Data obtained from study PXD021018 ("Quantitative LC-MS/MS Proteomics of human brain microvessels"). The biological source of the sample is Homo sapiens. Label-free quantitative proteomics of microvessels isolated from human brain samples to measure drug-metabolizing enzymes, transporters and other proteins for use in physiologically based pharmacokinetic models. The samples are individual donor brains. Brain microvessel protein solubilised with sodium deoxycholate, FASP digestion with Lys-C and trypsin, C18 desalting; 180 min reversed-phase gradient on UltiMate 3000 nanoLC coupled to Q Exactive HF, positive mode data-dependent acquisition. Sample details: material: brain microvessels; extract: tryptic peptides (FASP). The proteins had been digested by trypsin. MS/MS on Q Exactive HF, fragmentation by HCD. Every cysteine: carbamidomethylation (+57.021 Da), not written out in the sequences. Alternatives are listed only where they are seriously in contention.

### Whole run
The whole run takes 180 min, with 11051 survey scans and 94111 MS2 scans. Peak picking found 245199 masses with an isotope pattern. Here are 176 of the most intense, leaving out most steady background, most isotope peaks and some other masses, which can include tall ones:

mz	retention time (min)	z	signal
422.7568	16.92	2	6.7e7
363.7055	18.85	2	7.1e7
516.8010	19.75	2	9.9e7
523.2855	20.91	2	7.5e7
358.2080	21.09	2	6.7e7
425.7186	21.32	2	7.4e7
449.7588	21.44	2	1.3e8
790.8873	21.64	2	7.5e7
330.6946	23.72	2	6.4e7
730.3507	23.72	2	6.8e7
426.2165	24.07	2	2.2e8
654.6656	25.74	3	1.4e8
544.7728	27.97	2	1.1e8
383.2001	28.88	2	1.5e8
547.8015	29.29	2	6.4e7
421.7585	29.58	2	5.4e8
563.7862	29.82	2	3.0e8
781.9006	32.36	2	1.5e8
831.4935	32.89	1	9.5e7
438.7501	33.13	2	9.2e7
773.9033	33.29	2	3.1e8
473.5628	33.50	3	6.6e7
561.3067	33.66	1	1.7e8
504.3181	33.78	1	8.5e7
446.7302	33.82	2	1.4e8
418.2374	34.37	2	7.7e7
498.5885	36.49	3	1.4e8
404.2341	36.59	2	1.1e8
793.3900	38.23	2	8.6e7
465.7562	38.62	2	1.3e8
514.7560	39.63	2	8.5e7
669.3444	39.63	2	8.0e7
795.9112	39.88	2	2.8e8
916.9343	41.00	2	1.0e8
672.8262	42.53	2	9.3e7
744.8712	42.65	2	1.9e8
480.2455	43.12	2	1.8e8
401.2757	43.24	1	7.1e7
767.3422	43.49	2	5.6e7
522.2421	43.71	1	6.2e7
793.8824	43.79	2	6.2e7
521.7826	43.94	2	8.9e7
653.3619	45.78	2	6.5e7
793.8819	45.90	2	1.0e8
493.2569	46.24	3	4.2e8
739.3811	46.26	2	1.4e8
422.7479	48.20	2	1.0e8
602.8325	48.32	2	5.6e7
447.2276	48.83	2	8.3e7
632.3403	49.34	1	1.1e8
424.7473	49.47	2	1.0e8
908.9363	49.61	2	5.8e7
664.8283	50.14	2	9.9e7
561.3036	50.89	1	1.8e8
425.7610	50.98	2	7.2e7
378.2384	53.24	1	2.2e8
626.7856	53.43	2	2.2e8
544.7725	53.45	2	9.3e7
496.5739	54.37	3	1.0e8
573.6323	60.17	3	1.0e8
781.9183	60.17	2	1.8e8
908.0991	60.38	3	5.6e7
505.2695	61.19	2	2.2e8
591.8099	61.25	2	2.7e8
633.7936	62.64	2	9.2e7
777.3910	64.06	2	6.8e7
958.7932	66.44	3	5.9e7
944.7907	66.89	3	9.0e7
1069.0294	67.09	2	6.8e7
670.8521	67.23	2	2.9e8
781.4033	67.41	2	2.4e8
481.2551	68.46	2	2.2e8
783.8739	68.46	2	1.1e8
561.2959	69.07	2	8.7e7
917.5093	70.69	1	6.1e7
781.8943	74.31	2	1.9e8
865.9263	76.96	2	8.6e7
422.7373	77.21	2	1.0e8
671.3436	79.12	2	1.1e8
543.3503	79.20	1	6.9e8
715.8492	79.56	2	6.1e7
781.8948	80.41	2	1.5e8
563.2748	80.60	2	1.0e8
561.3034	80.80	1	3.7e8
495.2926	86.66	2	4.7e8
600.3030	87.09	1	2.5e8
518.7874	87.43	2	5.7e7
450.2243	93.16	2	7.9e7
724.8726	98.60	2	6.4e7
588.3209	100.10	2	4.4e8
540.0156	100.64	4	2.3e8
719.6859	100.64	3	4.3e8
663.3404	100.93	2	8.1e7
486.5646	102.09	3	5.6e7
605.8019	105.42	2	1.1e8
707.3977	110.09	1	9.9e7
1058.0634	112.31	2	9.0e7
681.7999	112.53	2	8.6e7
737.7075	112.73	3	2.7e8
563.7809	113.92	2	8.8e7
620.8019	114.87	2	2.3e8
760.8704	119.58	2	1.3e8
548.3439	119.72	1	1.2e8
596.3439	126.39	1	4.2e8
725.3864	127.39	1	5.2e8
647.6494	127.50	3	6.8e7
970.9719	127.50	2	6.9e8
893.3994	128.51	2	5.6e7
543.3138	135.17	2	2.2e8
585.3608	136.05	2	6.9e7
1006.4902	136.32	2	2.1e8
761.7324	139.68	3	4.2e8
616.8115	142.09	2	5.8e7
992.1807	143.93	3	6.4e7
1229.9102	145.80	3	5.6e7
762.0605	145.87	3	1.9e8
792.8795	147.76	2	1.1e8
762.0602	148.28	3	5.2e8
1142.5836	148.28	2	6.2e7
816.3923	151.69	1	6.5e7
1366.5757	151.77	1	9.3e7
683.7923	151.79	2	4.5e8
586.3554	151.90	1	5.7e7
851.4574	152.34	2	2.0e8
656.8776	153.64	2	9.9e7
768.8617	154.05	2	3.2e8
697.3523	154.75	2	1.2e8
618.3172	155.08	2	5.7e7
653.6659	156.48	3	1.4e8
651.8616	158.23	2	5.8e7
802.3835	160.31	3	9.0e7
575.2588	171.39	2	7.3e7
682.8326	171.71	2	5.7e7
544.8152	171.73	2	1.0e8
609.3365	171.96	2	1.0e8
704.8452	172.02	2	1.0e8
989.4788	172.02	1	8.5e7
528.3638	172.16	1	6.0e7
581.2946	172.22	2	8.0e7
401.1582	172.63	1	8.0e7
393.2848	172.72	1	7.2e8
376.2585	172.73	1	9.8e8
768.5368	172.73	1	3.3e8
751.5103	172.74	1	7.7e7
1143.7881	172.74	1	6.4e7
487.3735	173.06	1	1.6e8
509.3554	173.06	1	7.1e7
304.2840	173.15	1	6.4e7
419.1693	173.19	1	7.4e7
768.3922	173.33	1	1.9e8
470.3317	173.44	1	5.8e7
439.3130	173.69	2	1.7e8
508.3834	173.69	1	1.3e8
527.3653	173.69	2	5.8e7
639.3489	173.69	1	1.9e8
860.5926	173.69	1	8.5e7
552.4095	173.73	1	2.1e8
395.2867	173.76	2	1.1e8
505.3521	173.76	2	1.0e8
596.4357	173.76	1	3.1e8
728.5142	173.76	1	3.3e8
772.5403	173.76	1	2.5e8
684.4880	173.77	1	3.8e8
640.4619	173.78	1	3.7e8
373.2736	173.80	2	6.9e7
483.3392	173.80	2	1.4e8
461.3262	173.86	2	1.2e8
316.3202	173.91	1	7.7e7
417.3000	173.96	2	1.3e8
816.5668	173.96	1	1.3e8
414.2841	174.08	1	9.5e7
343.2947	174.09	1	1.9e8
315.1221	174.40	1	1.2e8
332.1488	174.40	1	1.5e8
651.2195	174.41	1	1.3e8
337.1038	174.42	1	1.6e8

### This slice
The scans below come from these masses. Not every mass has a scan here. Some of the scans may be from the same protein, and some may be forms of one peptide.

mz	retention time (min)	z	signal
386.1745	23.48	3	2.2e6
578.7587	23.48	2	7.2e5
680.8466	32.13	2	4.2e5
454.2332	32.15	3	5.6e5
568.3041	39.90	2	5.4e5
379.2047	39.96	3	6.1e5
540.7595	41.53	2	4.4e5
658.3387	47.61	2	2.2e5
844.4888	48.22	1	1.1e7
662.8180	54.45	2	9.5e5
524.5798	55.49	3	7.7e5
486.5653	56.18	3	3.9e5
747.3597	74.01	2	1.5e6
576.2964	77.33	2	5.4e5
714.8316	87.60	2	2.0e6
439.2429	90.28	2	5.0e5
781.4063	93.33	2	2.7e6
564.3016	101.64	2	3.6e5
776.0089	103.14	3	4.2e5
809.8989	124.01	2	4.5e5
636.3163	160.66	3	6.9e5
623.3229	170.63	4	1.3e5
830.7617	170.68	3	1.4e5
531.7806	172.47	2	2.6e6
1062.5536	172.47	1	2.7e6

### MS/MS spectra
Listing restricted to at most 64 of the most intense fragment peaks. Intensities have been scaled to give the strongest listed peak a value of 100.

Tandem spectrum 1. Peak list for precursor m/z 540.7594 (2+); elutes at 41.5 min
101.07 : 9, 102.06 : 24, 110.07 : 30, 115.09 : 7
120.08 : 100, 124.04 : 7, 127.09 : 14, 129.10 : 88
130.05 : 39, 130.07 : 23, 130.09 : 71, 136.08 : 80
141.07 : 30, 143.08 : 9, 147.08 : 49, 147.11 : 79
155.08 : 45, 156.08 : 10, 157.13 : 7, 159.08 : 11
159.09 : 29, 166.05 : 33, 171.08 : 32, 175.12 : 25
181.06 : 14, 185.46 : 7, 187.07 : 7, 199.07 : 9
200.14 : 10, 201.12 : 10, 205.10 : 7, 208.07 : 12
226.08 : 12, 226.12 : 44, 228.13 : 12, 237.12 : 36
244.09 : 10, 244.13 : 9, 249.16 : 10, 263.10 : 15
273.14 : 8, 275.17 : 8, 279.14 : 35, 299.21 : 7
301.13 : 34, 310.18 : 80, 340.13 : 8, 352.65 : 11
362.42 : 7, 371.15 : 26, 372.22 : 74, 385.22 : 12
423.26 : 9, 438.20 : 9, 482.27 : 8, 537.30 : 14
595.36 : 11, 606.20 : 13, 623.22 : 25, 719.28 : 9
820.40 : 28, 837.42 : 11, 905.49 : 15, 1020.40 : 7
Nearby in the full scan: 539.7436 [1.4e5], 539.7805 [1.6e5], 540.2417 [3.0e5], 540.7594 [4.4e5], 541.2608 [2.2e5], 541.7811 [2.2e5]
Fragment ions: y1-18 (129.10), Imm-Y (136.08), y2 (310.18), y1 (147.11), y1-17 (130.09), Imm-W (159.09), y6-17 (820.40), a1 (102.06), y4 (537.30), b2-18 (226.08), y6 (837.42), b2 (244.09), y3 (423.26), b3-18 (340.13)
Proposed peptide: ENNWNIYK
Confidence in the match: near certain, 99%

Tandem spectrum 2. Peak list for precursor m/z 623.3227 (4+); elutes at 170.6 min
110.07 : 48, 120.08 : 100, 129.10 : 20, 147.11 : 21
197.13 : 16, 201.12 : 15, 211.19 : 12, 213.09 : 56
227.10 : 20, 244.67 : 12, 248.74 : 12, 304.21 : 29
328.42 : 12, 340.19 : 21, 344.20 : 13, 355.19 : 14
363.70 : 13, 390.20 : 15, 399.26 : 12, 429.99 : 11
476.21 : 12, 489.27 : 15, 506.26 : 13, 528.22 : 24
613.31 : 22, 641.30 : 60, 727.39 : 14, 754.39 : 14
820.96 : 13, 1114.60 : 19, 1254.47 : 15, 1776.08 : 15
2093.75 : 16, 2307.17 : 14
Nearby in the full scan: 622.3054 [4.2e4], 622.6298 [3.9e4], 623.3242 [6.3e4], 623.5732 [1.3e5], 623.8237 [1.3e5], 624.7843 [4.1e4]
Fragment ions: Imm-F (120.08), b5 (641.30), int(PD) (213.09), Imm-H (110.07), b4 (528.22), a5 (613.31), y1 (147.11), int(PEL) (340.19), y1-18 (129.10), int(PE) (227.10), y9 (1114.60), y3 (390.20), y4 (489.27), b6 (754.39), y12(2+) (727.39)
Proposed peptide: NFEHLIPDAPELIHDFLVNEK
Confidence in the match: very likely, 90%

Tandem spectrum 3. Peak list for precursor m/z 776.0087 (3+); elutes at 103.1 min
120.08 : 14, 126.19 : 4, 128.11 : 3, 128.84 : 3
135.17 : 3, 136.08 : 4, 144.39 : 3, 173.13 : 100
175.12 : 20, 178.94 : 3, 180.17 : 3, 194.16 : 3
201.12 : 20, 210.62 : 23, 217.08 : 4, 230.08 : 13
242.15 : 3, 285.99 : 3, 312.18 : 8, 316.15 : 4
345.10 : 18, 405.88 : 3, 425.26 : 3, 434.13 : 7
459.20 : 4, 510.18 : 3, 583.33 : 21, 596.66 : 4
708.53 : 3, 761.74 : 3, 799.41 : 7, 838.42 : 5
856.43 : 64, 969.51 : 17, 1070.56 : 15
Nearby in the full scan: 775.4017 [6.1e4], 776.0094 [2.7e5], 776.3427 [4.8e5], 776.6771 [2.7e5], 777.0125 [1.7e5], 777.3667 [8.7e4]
Fragment ions: a2 (173.13), y8 (856.43), y5 (583.33), y1 (175.12), b2 (201.12), int(DND) (345.10), y9 (969.51), y10 (1070.56), Imm-F (120.08), int(DN) (230.08), y2 (312.18), y7 (799.41), int(CGTD) (434.13), y8-18 (838.42), int(TD) (217.08), b3 (316.15), y3 (425.26)
Proposed peptide: SIDNDFCGTDMTIGTDSALHR
Confidence in the match: near certain, 99%

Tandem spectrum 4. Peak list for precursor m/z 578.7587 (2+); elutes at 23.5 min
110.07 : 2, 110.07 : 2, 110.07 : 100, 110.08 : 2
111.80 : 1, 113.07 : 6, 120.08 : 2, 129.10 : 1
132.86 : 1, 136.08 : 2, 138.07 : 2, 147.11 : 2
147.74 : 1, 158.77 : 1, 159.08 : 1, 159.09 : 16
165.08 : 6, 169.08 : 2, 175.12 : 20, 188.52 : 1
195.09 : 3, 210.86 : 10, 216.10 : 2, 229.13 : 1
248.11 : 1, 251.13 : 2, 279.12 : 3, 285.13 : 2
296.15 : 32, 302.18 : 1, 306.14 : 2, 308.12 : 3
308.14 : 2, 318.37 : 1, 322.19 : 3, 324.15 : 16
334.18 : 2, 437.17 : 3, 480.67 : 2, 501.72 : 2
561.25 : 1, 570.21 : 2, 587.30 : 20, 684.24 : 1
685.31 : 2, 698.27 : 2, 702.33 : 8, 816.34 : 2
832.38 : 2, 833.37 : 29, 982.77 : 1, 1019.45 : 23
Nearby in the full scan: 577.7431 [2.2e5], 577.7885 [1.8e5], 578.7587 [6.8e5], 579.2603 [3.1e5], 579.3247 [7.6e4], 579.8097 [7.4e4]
Fragment ions: Imm-H (110.07), a2 (296.15), y6 (833.37), y7 (1019.45), y4 (587.30), y1 (175.12), b2 (324.15), Imm-W (159.09), y5 (702.33), y2 (322.19), b3-18 (437.17), b5 (698.27), y7-17(2+) (501.72), y5-17 (685.31), y6-17 (816.34), b2-18 (306.14), int(HF) (285.13), Imm-F (120.08), b4 (570.21)
Proposed peptide: HWMDQHFR
Confidence in the match: near certain, 99%

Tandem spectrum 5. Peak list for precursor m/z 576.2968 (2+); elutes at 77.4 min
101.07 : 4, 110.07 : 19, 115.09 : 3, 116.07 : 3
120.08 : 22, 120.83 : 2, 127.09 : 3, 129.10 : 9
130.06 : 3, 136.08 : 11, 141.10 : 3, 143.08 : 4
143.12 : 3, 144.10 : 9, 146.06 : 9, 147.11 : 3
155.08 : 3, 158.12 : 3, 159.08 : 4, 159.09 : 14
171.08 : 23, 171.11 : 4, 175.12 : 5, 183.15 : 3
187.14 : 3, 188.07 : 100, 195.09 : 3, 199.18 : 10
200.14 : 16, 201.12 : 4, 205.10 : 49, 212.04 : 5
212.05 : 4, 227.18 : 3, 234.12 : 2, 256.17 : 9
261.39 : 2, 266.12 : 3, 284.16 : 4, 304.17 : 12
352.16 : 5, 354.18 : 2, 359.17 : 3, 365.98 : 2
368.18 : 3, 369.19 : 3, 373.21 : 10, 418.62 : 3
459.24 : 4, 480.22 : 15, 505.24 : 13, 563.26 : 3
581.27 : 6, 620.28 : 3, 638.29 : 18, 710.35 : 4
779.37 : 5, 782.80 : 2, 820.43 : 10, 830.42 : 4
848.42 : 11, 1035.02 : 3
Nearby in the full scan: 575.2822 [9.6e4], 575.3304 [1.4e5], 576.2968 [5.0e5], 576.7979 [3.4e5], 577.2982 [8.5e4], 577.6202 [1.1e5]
Fragment ions: y1 (205.10), Imm-H (110.07), b6 (638.29), b4 (480.22), Imm-W (159.09), y2 (304.17), b8 (848.42), a8 (820.43), b5 (581.27), b3 (352.16), Imm-Q (101.07), b8-18 (830.42), b5-18 (563.26), b7(2+) (368.18), b6-18 (620.28), b7-18(2+) (359.17)
Proposed peptide: VDHQTGPIVW
Confidence in the match: near certain, 99%

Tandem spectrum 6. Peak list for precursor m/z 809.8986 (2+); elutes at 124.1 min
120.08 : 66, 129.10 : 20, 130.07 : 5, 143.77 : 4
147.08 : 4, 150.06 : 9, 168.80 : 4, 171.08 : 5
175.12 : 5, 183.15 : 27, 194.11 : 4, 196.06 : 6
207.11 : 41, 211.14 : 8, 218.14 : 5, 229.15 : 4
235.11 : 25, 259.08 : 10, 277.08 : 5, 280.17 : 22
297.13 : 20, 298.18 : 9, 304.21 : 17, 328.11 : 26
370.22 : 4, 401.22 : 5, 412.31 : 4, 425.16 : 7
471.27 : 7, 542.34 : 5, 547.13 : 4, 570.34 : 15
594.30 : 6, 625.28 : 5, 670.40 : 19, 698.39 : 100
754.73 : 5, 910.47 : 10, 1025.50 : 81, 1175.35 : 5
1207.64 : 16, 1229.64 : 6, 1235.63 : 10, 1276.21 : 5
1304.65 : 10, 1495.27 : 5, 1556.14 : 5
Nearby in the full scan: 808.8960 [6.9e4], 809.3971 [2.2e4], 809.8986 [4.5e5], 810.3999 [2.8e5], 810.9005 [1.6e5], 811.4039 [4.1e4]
Fragment ions: b6 (698.39), b9 (1025.50), Imm-F (120.08), int(SF-28) (207.11), int(PI-28) (183.15), int(PDD) (328.11), int(SF) (235.11), int(PIS-18) (280.17), y2 (297.13), a6 (670.40), a11 (1207.64), b5 (570.34), b12-18 (1304.65), b8 (910.47), b11 (1235.63), int(PIS) (298.18), y1 (150.06), int(PI) (211.14), b4 (471.27), int(PDDP) (425.16), y5 (594.30), a5 (542.34), int(PDDPIS) (625.28), b3 (370.22)
Proposed peptide: RNVTVQPDDPISFM
Confidence in the match: near certain, 99%

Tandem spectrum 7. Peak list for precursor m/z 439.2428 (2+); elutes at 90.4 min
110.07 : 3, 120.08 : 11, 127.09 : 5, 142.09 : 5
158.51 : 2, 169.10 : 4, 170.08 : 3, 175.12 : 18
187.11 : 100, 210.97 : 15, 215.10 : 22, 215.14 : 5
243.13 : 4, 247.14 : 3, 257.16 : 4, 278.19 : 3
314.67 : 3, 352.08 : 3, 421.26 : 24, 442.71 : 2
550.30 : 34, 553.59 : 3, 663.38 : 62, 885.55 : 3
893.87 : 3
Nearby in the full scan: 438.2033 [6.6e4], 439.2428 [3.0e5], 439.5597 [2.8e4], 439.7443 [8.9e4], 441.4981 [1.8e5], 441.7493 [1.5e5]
Fragment ions: a2 (187.11), y5 (663.38), y4 (550.30), y3 (421.26), b2 (215.10), y1 (175.12), Imm-F (120.08), int(LE-28) (215.14), y2-17 (257.16), int(LE) (243.13), int(FV) (247.14)
Proposed peptide: DVLEFVR
Confidence in the match: very likely, 95%

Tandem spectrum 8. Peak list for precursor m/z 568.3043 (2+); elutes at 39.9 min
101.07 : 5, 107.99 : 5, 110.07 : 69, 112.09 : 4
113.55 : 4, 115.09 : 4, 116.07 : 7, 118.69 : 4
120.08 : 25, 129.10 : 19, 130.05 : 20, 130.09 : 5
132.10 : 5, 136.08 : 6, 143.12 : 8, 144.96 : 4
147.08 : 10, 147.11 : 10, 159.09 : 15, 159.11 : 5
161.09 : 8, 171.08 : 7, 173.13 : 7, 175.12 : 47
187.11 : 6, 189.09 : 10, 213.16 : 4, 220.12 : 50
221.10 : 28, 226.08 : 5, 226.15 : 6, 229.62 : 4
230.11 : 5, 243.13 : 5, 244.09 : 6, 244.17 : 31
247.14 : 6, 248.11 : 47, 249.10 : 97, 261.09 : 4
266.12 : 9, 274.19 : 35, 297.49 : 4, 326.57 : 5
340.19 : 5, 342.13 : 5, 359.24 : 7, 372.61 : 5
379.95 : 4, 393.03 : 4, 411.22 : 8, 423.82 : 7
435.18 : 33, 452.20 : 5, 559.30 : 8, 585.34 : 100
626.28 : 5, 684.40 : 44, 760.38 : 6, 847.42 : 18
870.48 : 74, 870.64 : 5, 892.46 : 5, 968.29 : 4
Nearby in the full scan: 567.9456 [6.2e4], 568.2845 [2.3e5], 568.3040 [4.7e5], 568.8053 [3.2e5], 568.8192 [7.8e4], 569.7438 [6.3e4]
Fragment ions: y5 (585.34), b2-17 (249.10), y7 (870.48), Imm-H (110.07), b2-18 (248.11), y1 (175.12), y6 (684.40), b3-17 (435.18), Imm-W (159.09), b2 (266.12), int(PELA) (411.22), prec-18(2+) (559.30), y3 (359.24), int(EL) (243.13), b3 (452.20), a1 (101.07), int(PEL) (340.19), Imm-R-17 (112.09)
Proposed peptide: QHWVPELAR
Confidence in the match: near certain, 98%

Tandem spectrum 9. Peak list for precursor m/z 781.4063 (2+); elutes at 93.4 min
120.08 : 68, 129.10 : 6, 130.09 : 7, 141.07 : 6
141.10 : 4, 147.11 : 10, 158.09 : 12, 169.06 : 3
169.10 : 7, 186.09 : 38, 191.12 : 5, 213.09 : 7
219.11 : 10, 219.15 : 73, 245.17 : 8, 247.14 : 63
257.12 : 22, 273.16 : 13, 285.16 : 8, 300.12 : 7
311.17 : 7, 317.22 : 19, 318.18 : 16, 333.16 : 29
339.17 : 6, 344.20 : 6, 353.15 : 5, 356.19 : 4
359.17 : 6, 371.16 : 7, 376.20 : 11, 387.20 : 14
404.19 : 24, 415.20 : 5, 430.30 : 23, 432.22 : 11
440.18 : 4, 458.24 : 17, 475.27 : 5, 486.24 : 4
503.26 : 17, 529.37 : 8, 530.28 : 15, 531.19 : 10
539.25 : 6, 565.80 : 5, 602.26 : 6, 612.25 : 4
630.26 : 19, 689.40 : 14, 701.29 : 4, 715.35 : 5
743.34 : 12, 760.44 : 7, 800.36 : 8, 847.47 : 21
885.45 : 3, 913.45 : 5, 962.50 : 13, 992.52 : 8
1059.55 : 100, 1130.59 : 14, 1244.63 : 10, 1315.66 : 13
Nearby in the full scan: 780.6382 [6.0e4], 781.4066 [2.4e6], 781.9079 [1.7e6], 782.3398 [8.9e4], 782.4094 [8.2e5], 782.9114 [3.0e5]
Fragment ions: y10 (1059.55), a2 (219.15), Imm-F (120.08), b2 (247.14), int(AN) (186.09), int(FAN) (333.16), int(FANA) (404.19), y4 (430.30), int(ANA) (257.12), y8 (847.47), int(PDSACV) (630.26), y3 (317.22), b5 (503.26), b3 (318.18), y10(2+) (530.28), y11 (1130.59), y6 (689.40), y13 (1315.66), y9 (962.50), int(AN-28) (158.09), b4 (432.22), int(PDSAC) (531.19), y1 (147.11), y12 (1244.63), int(FA) (219.11), y5 (529.37), int(AP) (169.10), int(PD) (213.09), y7 (760.44), y1-17 (130.09), int(APDS) (371.16), int(PDS) (300.12), y1-18 (129.10), int(FA-28) (191.12), a5 (475.27), b4-17 (415.20), y11(2+) (565.80), b7 (715.35), b5-17 (486.24), int(AP-28) (141.10)
Proposed peptide: VFANAPDSACVIGLK
Confidence in the match: near certain, 99%

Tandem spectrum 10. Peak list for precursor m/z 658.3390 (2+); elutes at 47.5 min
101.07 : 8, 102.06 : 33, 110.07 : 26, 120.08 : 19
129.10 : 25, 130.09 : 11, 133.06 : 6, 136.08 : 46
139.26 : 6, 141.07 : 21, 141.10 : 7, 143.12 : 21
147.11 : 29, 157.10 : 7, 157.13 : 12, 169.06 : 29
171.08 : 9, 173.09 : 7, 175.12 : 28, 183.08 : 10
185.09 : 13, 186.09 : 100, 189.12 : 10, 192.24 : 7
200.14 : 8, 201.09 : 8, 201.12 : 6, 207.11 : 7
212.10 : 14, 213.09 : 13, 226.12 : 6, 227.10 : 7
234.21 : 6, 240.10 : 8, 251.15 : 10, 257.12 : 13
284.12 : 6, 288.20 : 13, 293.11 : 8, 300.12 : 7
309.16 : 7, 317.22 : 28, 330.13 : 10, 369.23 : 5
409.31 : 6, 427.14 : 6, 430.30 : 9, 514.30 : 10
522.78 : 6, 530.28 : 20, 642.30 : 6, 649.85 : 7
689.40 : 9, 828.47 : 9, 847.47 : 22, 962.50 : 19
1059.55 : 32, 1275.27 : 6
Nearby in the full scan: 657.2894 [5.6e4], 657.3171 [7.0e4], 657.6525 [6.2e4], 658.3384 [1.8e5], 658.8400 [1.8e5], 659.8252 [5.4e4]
Compared with scan 9, the neutral mass is about 246.13 Da lighter. Recurring here: that scan's y1, y3, y4, y6, y8, y9, y10 and y10(2+). Moved by the same mass: that scan's b4 to 186.09 (b2 here), b5 to 257.12 (b3 here).
Fragment ions: b2 (186.09), y10 (1059.55), y1 (147.11), b2-17 (169.06), y3 (317.22), y1-18 (129.10), y8 (847.47), y10(2+) (530.28), y9 (962.50), b3 (257.12), y1-17 (130.09), y6 (689.40), y4 (430.30), b3-17 (240.10), int(PDS) (300.12), int(APD) (284.12)
Proposed peptide: ANAPDSACVIGLK
Confidence in the match: near certain, 99%

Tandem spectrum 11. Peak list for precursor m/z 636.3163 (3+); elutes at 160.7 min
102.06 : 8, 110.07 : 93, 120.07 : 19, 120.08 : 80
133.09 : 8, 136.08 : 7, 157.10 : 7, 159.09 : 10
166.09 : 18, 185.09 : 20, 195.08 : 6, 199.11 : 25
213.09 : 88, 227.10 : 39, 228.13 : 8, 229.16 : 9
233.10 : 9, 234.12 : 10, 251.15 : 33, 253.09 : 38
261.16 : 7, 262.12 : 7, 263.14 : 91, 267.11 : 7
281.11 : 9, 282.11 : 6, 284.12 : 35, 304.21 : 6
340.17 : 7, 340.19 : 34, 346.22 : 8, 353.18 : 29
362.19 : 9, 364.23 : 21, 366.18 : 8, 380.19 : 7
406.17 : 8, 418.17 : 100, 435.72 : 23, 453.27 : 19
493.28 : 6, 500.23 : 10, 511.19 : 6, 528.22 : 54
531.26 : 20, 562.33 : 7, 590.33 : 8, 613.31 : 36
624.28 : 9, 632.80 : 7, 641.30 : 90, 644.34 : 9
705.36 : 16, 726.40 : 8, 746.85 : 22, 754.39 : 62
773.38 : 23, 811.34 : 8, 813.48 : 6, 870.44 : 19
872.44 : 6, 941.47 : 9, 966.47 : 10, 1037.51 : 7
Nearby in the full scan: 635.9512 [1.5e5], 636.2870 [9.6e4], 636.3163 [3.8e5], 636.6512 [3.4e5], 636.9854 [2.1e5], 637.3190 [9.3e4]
Compared with scan 2, this peptide measures about 583.33 Da lighter. The peaks in common include that scan's b4, b5 and b6. Moved by the same mass, divided by the ion's charge: that scan's y9 to 531.26 (y4 here), y12(2+) to 435.72 (y7(2+) here).
Fragment ions: y3 (418.17), Imm-H (110.07), b5 (641.30), int(PD) (213.09), Imm-F (120.08), b6 (754.39), b4 (528.22), int(PE) (227.10), int(HD) (253.09), a5 (613.31), int(PDA) (284.12), int(PEL) (340.19), int(HL) (251.15), int(PE-28) (199.11), y7(2+) (435.72), y6 (773.38), int(HLI) (364.23), y4 (531.26), int(PD-28) (185.09), y7 (870.44), int(PELI) (453.27), y1 (166.09), int(PELIHD) (705.36), a2 (234.12), b8 (966.47), a4 (500.23), y5 (644.34), y2 (281.11), y8 (941.47), b5-17 (624.28), a6 (726.40), int(PELIH) (590.33), Imm-E (102.06), int(IHD) (366.18), b9 (1037.51), int(EHL) (380.19), int(EH) (267.11), b2 (262.12), b4-17 (511.19), int(EHLI) (493.28)
Proposed peptide: NFEHLIPDAPELIHDF
Confidence in the match: near certain, 99%

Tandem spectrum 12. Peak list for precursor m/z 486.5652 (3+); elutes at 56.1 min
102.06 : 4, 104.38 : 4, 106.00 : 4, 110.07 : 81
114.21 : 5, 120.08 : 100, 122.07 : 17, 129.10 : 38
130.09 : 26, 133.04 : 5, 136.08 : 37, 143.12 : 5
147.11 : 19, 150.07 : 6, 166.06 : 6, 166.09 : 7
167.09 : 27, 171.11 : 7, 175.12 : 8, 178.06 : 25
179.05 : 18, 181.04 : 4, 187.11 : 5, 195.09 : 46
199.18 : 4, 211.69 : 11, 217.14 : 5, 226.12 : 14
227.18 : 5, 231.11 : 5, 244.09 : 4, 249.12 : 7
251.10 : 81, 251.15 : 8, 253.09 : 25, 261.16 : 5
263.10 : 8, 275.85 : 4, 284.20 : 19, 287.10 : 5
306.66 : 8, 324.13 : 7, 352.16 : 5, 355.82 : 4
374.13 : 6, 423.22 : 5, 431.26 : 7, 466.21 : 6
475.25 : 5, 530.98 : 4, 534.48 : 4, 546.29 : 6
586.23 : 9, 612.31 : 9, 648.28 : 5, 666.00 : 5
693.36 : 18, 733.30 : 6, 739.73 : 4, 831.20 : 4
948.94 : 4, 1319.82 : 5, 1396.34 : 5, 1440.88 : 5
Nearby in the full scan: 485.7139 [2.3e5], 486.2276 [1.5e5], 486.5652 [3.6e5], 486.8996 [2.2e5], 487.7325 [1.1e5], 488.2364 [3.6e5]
Fragment ions: Imm-F (120.08), Imm-H (110.07), b2 (195.09), y1-18 (129.10), a2 (167.09), y1-17 (130.09), int(HD) (253.09), y1 (147.11), y5 (612.31), b5 (586.23), y5(2+) (306.66), int(FD) (263.10), int(IH) (251.15), b3 (324.13), int(HDVN) (466.21), b6 (733.30), int(HDV) (352.16), y4 (475.25), y2 (261.16), Imm-E (102.06)
Proposed peptide: GHEFDFIHDVNK
Confidence in the match: near certain, 99%

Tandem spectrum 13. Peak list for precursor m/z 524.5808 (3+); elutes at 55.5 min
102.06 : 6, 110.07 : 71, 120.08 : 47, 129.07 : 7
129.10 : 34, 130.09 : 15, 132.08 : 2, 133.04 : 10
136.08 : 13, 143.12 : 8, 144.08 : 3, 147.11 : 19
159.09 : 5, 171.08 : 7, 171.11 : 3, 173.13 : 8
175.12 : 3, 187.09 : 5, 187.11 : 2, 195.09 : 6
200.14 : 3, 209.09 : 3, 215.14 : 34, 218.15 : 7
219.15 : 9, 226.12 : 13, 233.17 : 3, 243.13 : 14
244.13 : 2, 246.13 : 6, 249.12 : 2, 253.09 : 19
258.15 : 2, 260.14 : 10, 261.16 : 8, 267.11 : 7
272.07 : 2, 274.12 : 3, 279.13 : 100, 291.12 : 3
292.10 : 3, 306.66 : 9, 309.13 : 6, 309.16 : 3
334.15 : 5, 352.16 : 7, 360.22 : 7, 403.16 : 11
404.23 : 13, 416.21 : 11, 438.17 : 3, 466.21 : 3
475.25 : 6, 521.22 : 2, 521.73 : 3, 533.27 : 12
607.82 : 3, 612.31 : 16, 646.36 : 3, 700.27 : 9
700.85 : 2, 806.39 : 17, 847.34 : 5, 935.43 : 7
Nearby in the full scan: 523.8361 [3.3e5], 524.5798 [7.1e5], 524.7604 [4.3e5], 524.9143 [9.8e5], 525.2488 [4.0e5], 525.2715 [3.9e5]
Against scan 12, the neutral mass is about 114.05 Da heavier. The peaks in common include scan 12's y1, y2, y4, y5 and y5(2+). Shifted by that mass: scan 12's b2 to 309.13 (b3 here), b3 to 438.17 (b4 here), b5 to 700.27 (b6 here), b6 to 847.34 (b7 here).
Fragment ions: Imm-H (110.07), Imm-F (120.08), y1-18 (129.10), y1 (147.11), y5 (612.31), y1-17 (130.09), b6 (700.27), y5(2+) (306.66), y2 (261.16), int(HDV) (352.16), y3 (360.22), b3 (309.13), y4 (475.25), Imm-E (102.06), b7 (847.34), b3-18 (291.12), b4 (438.17), b3-17 (292.10), a2 (144.08), int(HDVN) (466.21), y2-17 (244.13)
Proposed peptide: NGHEFDFIHDVNK
Confidence in the match: near certain, 99%

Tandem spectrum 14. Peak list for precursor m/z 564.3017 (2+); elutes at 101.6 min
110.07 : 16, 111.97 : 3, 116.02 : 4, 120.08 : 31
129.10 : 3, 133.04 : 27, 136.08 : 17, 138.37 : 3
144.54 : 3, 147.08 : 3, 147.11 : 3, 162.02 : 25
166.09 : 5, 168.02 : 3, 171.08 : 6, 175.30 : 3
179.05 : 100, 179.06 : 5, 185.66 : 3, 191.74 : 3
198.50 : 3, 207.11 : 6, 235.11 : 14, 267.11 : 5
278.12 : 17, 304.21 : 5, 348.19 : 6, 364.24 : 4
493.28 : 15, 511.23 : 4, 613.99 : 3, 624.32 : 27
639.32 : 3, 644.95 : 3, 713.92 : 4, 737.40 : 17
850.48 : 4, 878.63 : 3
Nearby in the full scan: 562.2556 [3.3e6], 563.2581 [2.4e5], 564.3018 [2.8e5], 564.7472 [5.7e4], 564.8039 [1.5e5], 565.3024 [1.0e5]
Fragment ions: y1 (179.05), b5 (624.32), Imm-C(cam) (133.04), b6 (737.40), y2 (278.12), Imm-H (110.07), b4 (493.28), int(HE) (267.11), b3 (364.24), b7 (850.48), int(LHEM) (511.23)
Proposed peptide: LLHEMILVC
Confidence in the match: near certain, 99%

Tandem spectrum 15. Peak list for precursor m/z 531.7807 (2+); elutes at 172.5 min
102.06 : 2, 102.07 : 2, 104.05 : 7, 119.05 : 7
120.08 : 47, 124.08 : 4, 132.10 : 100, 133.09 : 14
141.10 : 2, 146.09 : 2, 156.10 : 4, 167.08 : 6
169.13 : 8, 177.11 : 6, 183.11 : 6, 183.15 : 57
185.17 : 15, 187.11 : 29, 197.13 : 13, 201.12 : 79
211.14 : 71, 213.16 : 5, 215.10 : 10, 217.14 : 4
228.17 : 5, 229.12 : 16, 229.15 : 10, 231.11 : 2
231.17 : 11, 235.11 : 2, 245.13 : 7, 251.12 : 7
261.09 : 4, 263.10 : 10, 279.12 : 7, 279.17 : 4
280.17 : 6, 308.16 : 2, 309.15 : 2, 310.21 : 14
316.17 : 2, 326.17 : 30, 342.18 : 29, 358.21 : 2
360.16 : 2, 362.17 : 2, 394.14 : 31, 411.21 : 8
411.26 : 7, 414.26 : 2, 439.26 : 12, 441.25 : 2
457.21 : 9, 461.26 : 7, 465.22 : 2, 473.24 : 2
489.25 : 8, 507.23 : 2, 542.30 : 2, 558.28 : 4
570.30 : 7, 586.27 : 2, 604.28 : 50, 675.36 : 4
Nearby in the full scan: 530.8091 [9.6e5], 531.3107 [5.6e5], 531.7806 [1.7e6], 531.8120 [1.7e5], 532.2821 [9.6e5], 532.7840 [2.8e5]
Fragment ions: y1 (132.10), a2 (201.12), int(PIMFD) (604.28), Imm-F (120.08), int(MFD) (394.14), b3 (326.17), int(PIM) (342.18), b2 (229.12), b4 (439.26), y2 (231.17), int(PIMF) (489.25), b5 (570.30), Imm-M (104.05), a4 (411.26), y2-18 (213.16), b3-18 (308.16), int(FDV) (362.17), int(IMFD) (507.23), a5 (542.30)
Proposed peptide: DLPIMFDVL
Confidence in the match: near certain, 99%

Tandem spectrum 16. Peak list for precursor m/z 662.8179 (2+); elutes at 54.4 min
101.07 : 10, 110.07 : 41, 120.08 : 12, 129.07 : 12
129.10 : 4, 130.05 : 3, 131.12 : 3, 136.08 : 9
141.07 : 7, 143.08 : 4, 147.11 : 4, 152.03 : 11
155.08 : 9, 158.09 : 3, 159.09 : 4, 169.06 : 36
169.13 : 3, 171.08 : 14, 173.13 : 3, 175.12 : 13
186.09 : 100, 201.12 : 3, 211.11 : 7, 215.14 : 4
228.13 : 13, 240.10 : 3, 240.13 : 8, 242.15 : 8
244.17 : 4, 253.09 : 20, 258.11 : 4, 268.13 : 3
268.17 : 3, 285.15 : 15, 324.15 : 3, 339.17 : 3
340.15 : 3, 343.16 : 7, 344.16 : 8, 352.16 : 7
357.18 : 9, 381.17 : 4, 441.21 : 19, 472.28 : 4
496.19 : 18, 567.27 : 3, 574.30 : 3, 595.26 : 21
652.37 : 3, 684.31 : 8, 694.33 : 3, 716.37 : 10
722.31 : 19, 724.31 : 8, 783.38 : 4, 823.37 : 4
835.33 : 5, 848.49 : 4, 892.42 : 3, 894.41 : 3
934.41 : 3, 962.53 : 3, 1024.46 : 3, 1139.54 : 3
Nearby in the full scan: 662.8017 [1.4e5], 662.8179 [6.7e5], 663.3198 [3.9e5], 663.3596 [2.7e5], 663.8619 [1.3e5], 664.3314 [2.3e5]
Fragment ions: b2 (186.09), Imm-H (110.07), b2-17 (169.06), int(HD) (253.09), y4 (441.21), int(GWHD) (496.19), b3 (285.15), int(QV) (228.13), Imm-Q (101.07), int(VQE) (357.18), y6 (684.31), int(HDV) (352.16), y7 (783.38), Imm-W (159.09), int(QE) (258.11), int(GWH) (381.17), b3-17 (268.13), int(QE-18) (240.10), y10 (1139.54), y8-18 (894.41), int(WH) (324.15), a2 (158.09), int(VQE-18) (339.17)
Proposed peptide: GQVQEVGWHDVA
Confidence in the match: likely, 75%

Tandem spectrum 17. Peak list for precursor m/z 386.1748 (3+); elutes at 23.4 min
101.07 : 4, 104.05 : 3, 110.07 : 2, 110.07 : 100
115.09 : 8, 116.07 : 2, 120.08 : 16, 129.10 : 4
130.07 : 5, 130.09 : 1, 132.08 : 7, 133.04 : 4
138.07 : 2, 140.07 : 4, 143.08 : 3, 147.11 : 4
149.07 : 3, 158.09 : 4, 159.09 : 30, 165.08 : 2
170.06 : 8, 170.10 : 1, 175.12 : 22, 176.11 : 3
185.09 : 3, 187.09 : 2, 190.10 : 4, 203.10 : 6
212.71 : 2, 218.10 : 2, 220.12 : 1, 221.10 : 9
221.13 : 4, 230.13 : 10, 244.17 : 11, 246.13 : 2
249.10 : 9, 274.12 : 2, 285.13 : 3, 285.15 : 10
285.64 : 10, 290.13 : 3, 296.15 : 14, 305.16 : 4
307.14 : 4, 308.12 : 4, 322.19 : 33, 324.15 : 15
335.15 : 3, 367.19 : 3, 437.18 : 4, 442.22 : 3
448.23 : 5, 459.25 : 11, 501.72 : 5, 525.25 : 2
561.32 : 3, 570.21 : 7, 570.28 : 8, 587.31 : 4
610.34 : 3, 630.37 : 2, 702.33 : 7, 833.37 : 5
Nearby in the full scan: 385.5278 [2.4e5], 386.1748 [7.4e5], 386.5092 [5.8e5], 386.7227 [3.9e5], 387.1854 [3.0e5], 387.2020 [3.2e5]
The same neutral mass as scan 4, at another charge and at about the same time. Recurring here: scan 4's b2, b4, y1, y2, y4, y5 and y6.
Fragment ions: Imm-H (110.07), y2 (322.19), Imm-W (159.09), y1 (175.12), Imm-F (120.08), b2 (324.15), a2 (296.15), y3 (459.25), y3(2+) (230.13), y4-17(2+) (285.64), y4-17 (570.28), y5 (702.33), b4 (570.21), y7-17(2+) (501.72), y6 (833.37), y4 (587.31), y1-17 (158.09), Imm-Q (101.07), y2-17 (305.16), b3-18 (437.18), y3-17 (442.22), Imm-M (104.05), int(HF) (285.13)
Proposed peptide: HWMDQHFR
Confidence in the match: near certain, 99%

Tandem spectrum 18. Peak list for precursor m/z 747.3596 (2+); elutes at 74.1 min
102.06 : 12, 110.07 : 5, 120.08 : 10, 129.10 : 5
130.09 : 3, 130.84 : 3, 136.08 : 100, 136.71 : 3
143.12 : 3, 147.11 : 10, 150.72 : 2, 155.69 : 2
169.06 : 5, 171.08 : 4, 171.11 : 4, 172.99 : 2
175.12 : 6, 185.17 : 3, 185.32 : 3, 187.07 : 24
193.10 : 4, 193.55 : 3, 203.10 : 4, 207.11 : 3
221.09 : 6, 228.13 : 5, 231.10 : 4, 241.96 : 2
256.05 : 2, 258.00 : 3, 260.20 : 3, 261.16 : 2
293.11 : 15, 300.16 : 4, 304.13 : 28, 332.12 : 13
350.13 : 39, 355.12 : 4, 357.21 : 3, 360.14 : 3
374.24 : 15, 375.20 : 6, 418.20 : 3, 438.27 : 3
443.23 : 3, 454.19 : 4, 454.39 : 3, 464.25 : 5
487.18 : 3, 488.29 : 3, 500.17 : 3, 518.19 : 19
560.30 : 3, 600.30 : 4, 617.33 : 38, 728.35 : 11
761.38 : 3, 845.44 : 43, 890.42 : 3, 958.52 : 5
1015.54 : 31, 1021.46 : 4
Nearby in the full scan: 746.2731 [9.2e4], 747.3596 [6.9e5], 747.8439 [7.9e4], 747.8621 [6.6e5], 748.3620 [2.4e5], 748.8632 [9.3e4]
Fragment ions: Imm-Y (136.08), y8 (845.44), b3 (350.13), y6 (617.33), y10 (1015.54), b2 (187.07), b5-18 (518.19), y3 (374.24), int(YE) (293.11), b3-18 (332.12), a1 (102.06), y7-18 (728.35), y1 (147.11), int(GY) (221.09), b2-18 (169.06), y9 (958.52), int(NI) (228.13), y1-18 (129.10), y6-17 (600.30), int(EGL) (300.16), int(GY-28) (193.10), int(GL) (171.11), y5 (560.30), int(GL-28) (143.12), y1-17 (130.09), y3-17 (357.21), y2 (260.20)
Proposed peptide: EGYEGLVEGGENIK
Confidence in the match: near certain, 99%

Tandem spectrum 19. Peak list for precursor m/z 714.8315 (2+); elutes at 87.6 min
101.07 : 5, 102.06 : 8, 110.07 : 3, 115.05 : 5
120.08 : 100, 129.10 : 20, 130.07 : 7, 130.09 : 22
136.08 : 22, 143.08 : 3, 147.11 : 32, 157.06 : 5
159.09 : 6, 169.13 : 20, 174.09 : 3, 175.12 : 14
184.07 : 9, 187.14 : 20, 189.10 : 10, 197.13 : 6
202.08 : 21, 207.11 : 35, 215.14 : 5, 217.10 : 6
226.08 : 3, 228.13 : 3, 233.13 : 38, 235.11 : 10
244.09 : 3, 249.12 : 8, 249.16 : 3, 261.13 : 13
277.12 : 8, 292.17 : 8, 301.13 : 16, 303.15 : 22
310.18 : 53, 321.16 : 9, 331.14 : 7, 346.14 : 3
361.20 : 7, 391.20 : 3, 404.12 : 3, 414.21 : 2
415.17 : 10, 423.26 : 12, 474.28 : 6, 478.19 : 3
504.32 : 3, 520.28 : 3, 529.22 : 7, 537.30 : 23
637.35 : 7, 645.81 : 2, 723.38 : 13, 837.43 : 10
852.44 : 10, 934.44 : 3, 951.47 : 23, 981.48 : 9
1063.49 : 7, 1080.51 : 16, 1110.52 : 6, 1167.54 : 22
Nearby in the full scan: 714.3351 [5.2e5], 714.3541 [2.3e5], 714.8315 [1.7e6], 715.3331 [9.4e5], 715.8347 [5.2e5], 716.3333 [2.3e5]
Compared with scan 1, the neutral mass is about 348.14 Da heavier. Shared peaks include scan 1's y1, y2, y3, y4 and y6.
Fragment ions: Imm-F (120.08), y2 (310.18), int(SF-28) (207.11), y1 (147.11), y7 (951.47), y4 (537.30), Imm-Y (136.08), y1-17 (130.09), b3 (202.08), y1-18 (129.10), int(NW) (301.13), y8 (1080.51), y5 (723.38), y3 (423.26), int(NNW) (415.17), y6 (837.43), int(SF) (235.11), b3-18 (184.07), int(FE) (277.12), Imm-E (102.06), int(FE-28) (249.12), y2-18 (292.17), y8-17 (1063.49), int(NNWN) (529.22), b4-18 (331.14), int(SF-18) (217.10), Imm-W (159.09), b2 (115.05), a3 (174.09), int(NI) (228.13), y7-17 (934.44), b5 (478.19), int(EN) (244.09), int(EN-18) (226.08), y4-17 (520.28), int(NIY) (391.20), int(WNI) (414.21)
Proposed peptide: GGSFENNWNIYK
Confidence in the match: near certain, 99%

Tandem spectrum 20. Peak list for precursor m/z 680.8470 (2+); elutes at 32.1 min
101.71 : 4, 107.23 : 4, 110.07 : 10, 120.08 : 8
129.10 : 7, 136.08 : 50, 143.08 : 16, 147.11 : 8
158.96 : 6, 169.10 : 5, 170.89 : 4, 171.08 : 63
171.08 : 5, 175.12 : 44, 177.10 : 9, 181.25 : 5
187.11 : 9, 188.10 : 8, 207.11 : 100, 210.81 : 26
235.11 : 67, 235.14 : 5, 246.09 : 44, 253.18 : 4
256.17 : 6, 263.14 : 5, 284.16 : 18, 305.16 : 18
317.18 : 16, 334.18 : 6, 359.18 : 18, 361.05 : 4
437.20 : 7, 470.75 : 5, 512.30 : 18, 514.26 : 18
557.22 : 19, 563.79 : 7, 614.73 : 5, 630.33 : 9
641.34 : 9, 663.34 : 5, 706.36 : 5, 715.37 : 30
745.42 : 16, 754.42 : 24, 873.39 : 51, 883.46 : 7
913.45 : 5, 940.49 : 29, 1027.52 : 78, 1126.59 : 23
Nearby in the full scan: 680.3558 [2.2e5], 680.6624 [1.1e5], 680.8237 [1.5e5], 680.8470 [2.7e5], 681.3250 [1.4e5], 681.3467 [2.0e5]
Fragment ions: a2 (207.11), y9 (1027.52), b2 (235.11), Imm-Y (136.08), y1 (175.12), y8 (940.49), y6 (754.42), y10 (1126.59), y4 (512.30), y9(2+) (514.26), Imm-H (110.07), int(VS) (187.11), y5 (641.34), y7 (883.46), y10(2+) (563.79), b3 (334.18), y8(2+) (470.75), int(YV) (263.14), int(YV-28) (235.14), int(VS-18) (169.10)
Proposed peptide: AYVSGELEHVTR
Confidence in the match: near certain, 99%

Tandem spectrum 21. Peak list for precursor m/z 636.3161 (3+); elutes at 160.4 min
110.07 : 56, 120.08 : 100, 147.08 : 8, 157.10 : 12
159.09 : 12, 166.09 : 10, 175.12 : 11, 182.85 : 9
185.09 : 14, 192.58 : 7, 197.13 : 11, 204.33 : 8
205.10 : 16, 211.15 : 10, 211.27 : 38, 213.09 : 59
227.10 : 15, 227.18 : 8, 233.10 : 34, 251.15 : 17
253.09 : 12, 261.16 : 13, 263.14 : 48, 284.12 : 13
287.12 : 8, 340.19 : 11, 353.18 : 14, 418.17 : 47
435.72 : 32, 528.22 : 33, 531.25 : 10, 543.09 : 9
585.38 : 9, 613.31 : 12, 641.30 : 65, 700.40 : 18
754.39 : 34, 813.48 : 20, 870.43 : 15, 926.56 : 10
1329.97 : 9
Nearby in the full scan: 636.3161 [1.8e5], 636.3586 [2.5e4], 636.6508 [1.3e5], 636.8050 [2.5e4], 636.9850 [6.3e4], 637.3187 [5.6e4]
Same precursor as scan 11 and at about the same time. Shared peaks include scan 11's b4, b5, b6, y1, y3, y4, y7 and y7(2+).
Fragment ions: Imm-F (120.08), b5 (641.30), int(PD) (213.09), Imm-H (110.07), y3 (418.17), b6 (754.39), b4 (528.22), y7(2+) (435.72), int(HL) (251.15), y7 (870.43), int(PE) (227.10), int(PD-28) (185.09), int(PDA) (284.12), int(HD) (253.09), a5 (613.31), int(PEL) (340.19), y1 (166.09), y4 (531.25), int(IP) (211.15), int(LI) (227.18)
Proposed peptide: NFEHLIPDAPELIHDF
Confidence in the match: very likely, 90%

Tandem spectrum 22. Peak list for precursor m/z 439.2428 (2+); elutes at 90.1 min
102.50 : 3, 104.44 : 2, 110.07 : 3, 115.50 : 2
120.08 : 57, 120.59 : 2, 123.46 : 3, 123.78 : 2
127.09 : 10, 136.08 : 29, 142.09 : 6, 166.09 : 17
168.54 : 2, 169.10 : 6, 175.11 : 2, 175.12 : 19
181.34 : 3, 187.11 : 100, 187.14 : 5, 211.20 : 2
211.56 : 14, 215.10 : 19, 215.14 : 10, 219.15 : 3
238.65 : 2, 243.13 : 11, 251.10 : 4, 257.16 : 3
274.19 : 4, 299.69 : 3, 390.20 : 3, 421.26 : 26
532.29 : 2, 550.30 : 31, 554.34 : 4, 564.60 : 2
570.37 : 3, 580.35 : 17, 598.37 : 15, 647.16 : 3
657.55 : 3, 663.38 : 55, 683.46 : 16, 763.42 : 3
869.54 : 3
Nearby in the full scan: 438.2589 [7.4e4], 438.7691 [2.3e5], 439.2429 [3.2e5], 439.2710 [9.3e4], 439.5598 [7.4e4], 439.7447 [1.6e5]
Same precursor as scan 7 and at about the same time. Shared peaks include scan 7's b2, y1, y3, y4 and y5.
Fragment ions: a2 (187.11), Imm-F (120.08), y5 (663.38), y4 (550.30), y3 (421.26), b2 (215.10), y1 (175.12), int(LE) (243.13), int(LE-28) (215.14), y2 (274.19), int(LEF) (390.20), y2-17 (257.16), y4-18 (532.29)
Proposed peptide: DVLEFVR
Confidence in the match: near certain, 99%

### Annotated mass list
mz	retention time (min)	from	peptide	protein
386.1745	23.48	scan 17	HWMDQHFR	GPI
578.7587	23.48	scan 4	HWMDQHFR	GPI
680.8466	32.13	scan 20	AYVSGELEHVTR	PFKL
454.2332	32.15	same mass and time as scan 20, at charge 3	AYVSGELEHVTR	PFKL
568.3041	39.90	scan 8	QHWVPELAR	MFGE8
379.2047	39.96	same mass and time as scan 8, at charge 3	QHWVPELAR	MFGE8
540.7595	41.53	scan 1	ENNWNIYK	PFKL
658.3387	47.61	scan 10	ANAPDSACVIGLK	PFKL
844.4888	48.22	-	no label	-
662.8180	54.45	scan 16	GQVQEVGWHDVA (uncertain)	PFKL, if the peptide is right
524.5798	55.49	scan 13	NGHEFDFIHDVNK	MFGE8
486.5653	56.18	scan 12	GHEFDFIHDVNK	MFGE8
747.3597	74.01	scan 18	EGYEGLVEGGENIK	PFKL
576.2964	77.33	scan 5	VDHQTGPIVW	GPI
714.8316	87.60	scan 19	GGSFENNWNIYK	PFKL
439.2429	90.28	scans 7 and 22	DVLEFVR	COPB1
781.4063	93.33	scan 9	VFANAPDSACVIGLK	PFKL
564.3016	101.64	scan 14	LLHEMILVC	COPB1
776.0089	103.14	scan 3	SIDNDFCGTDMTIGTDSALHR	PFKL (or a close relative)
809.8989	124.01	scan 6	RNVTVQPDDPISFM	COPB1
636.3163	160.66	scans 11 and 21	NFEHLIPDAPELIHDF	COPB1
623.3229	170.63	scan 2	NFEHLIPDAPELIHDFLVNEK	COPB1
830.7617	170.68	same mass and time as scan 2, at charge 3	NFEHLIPDAPELIHDFLVNEK	COPB1
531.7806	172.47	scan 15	DLPIMFDVL	GPNMB
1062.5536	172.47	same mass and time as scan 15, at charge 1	DLPIMFDVL	GPNMB

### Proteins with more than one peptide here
- Scans 1, 3, 9, 10, 18, 19 and 20: 7 peptides of ATP-dependent 6-phosphofructokinase, liver type (PFKL, P17858). These scans cover residues 53-66, 164-184, 375-386, 699-713 and 760-771 of its 780 residues. 1 of the peptides could also come from a close relative. Scan 16 may belong here too.
- Scans 2, 6, 7, 11, 14, 21 and 22: 5 peptides of Coatomer subunit beta (COPB1, P53618). These scans cover residues 94-102, 165-185, 419-425 and 661-674 of its 953 residues.
- Scans 4, 5 and 17: 2 peptides of Glucose-6-phosphate isomerase (GPI, P06744). These scans cover residues 301-308 and 371-380 of its 558 residues.
- Scans 8, 12 and 13: 3 peptides of Lactadherin (MFGE8, Q08431). These scans cover residues 99-107 and 165-177 of its 387 residues.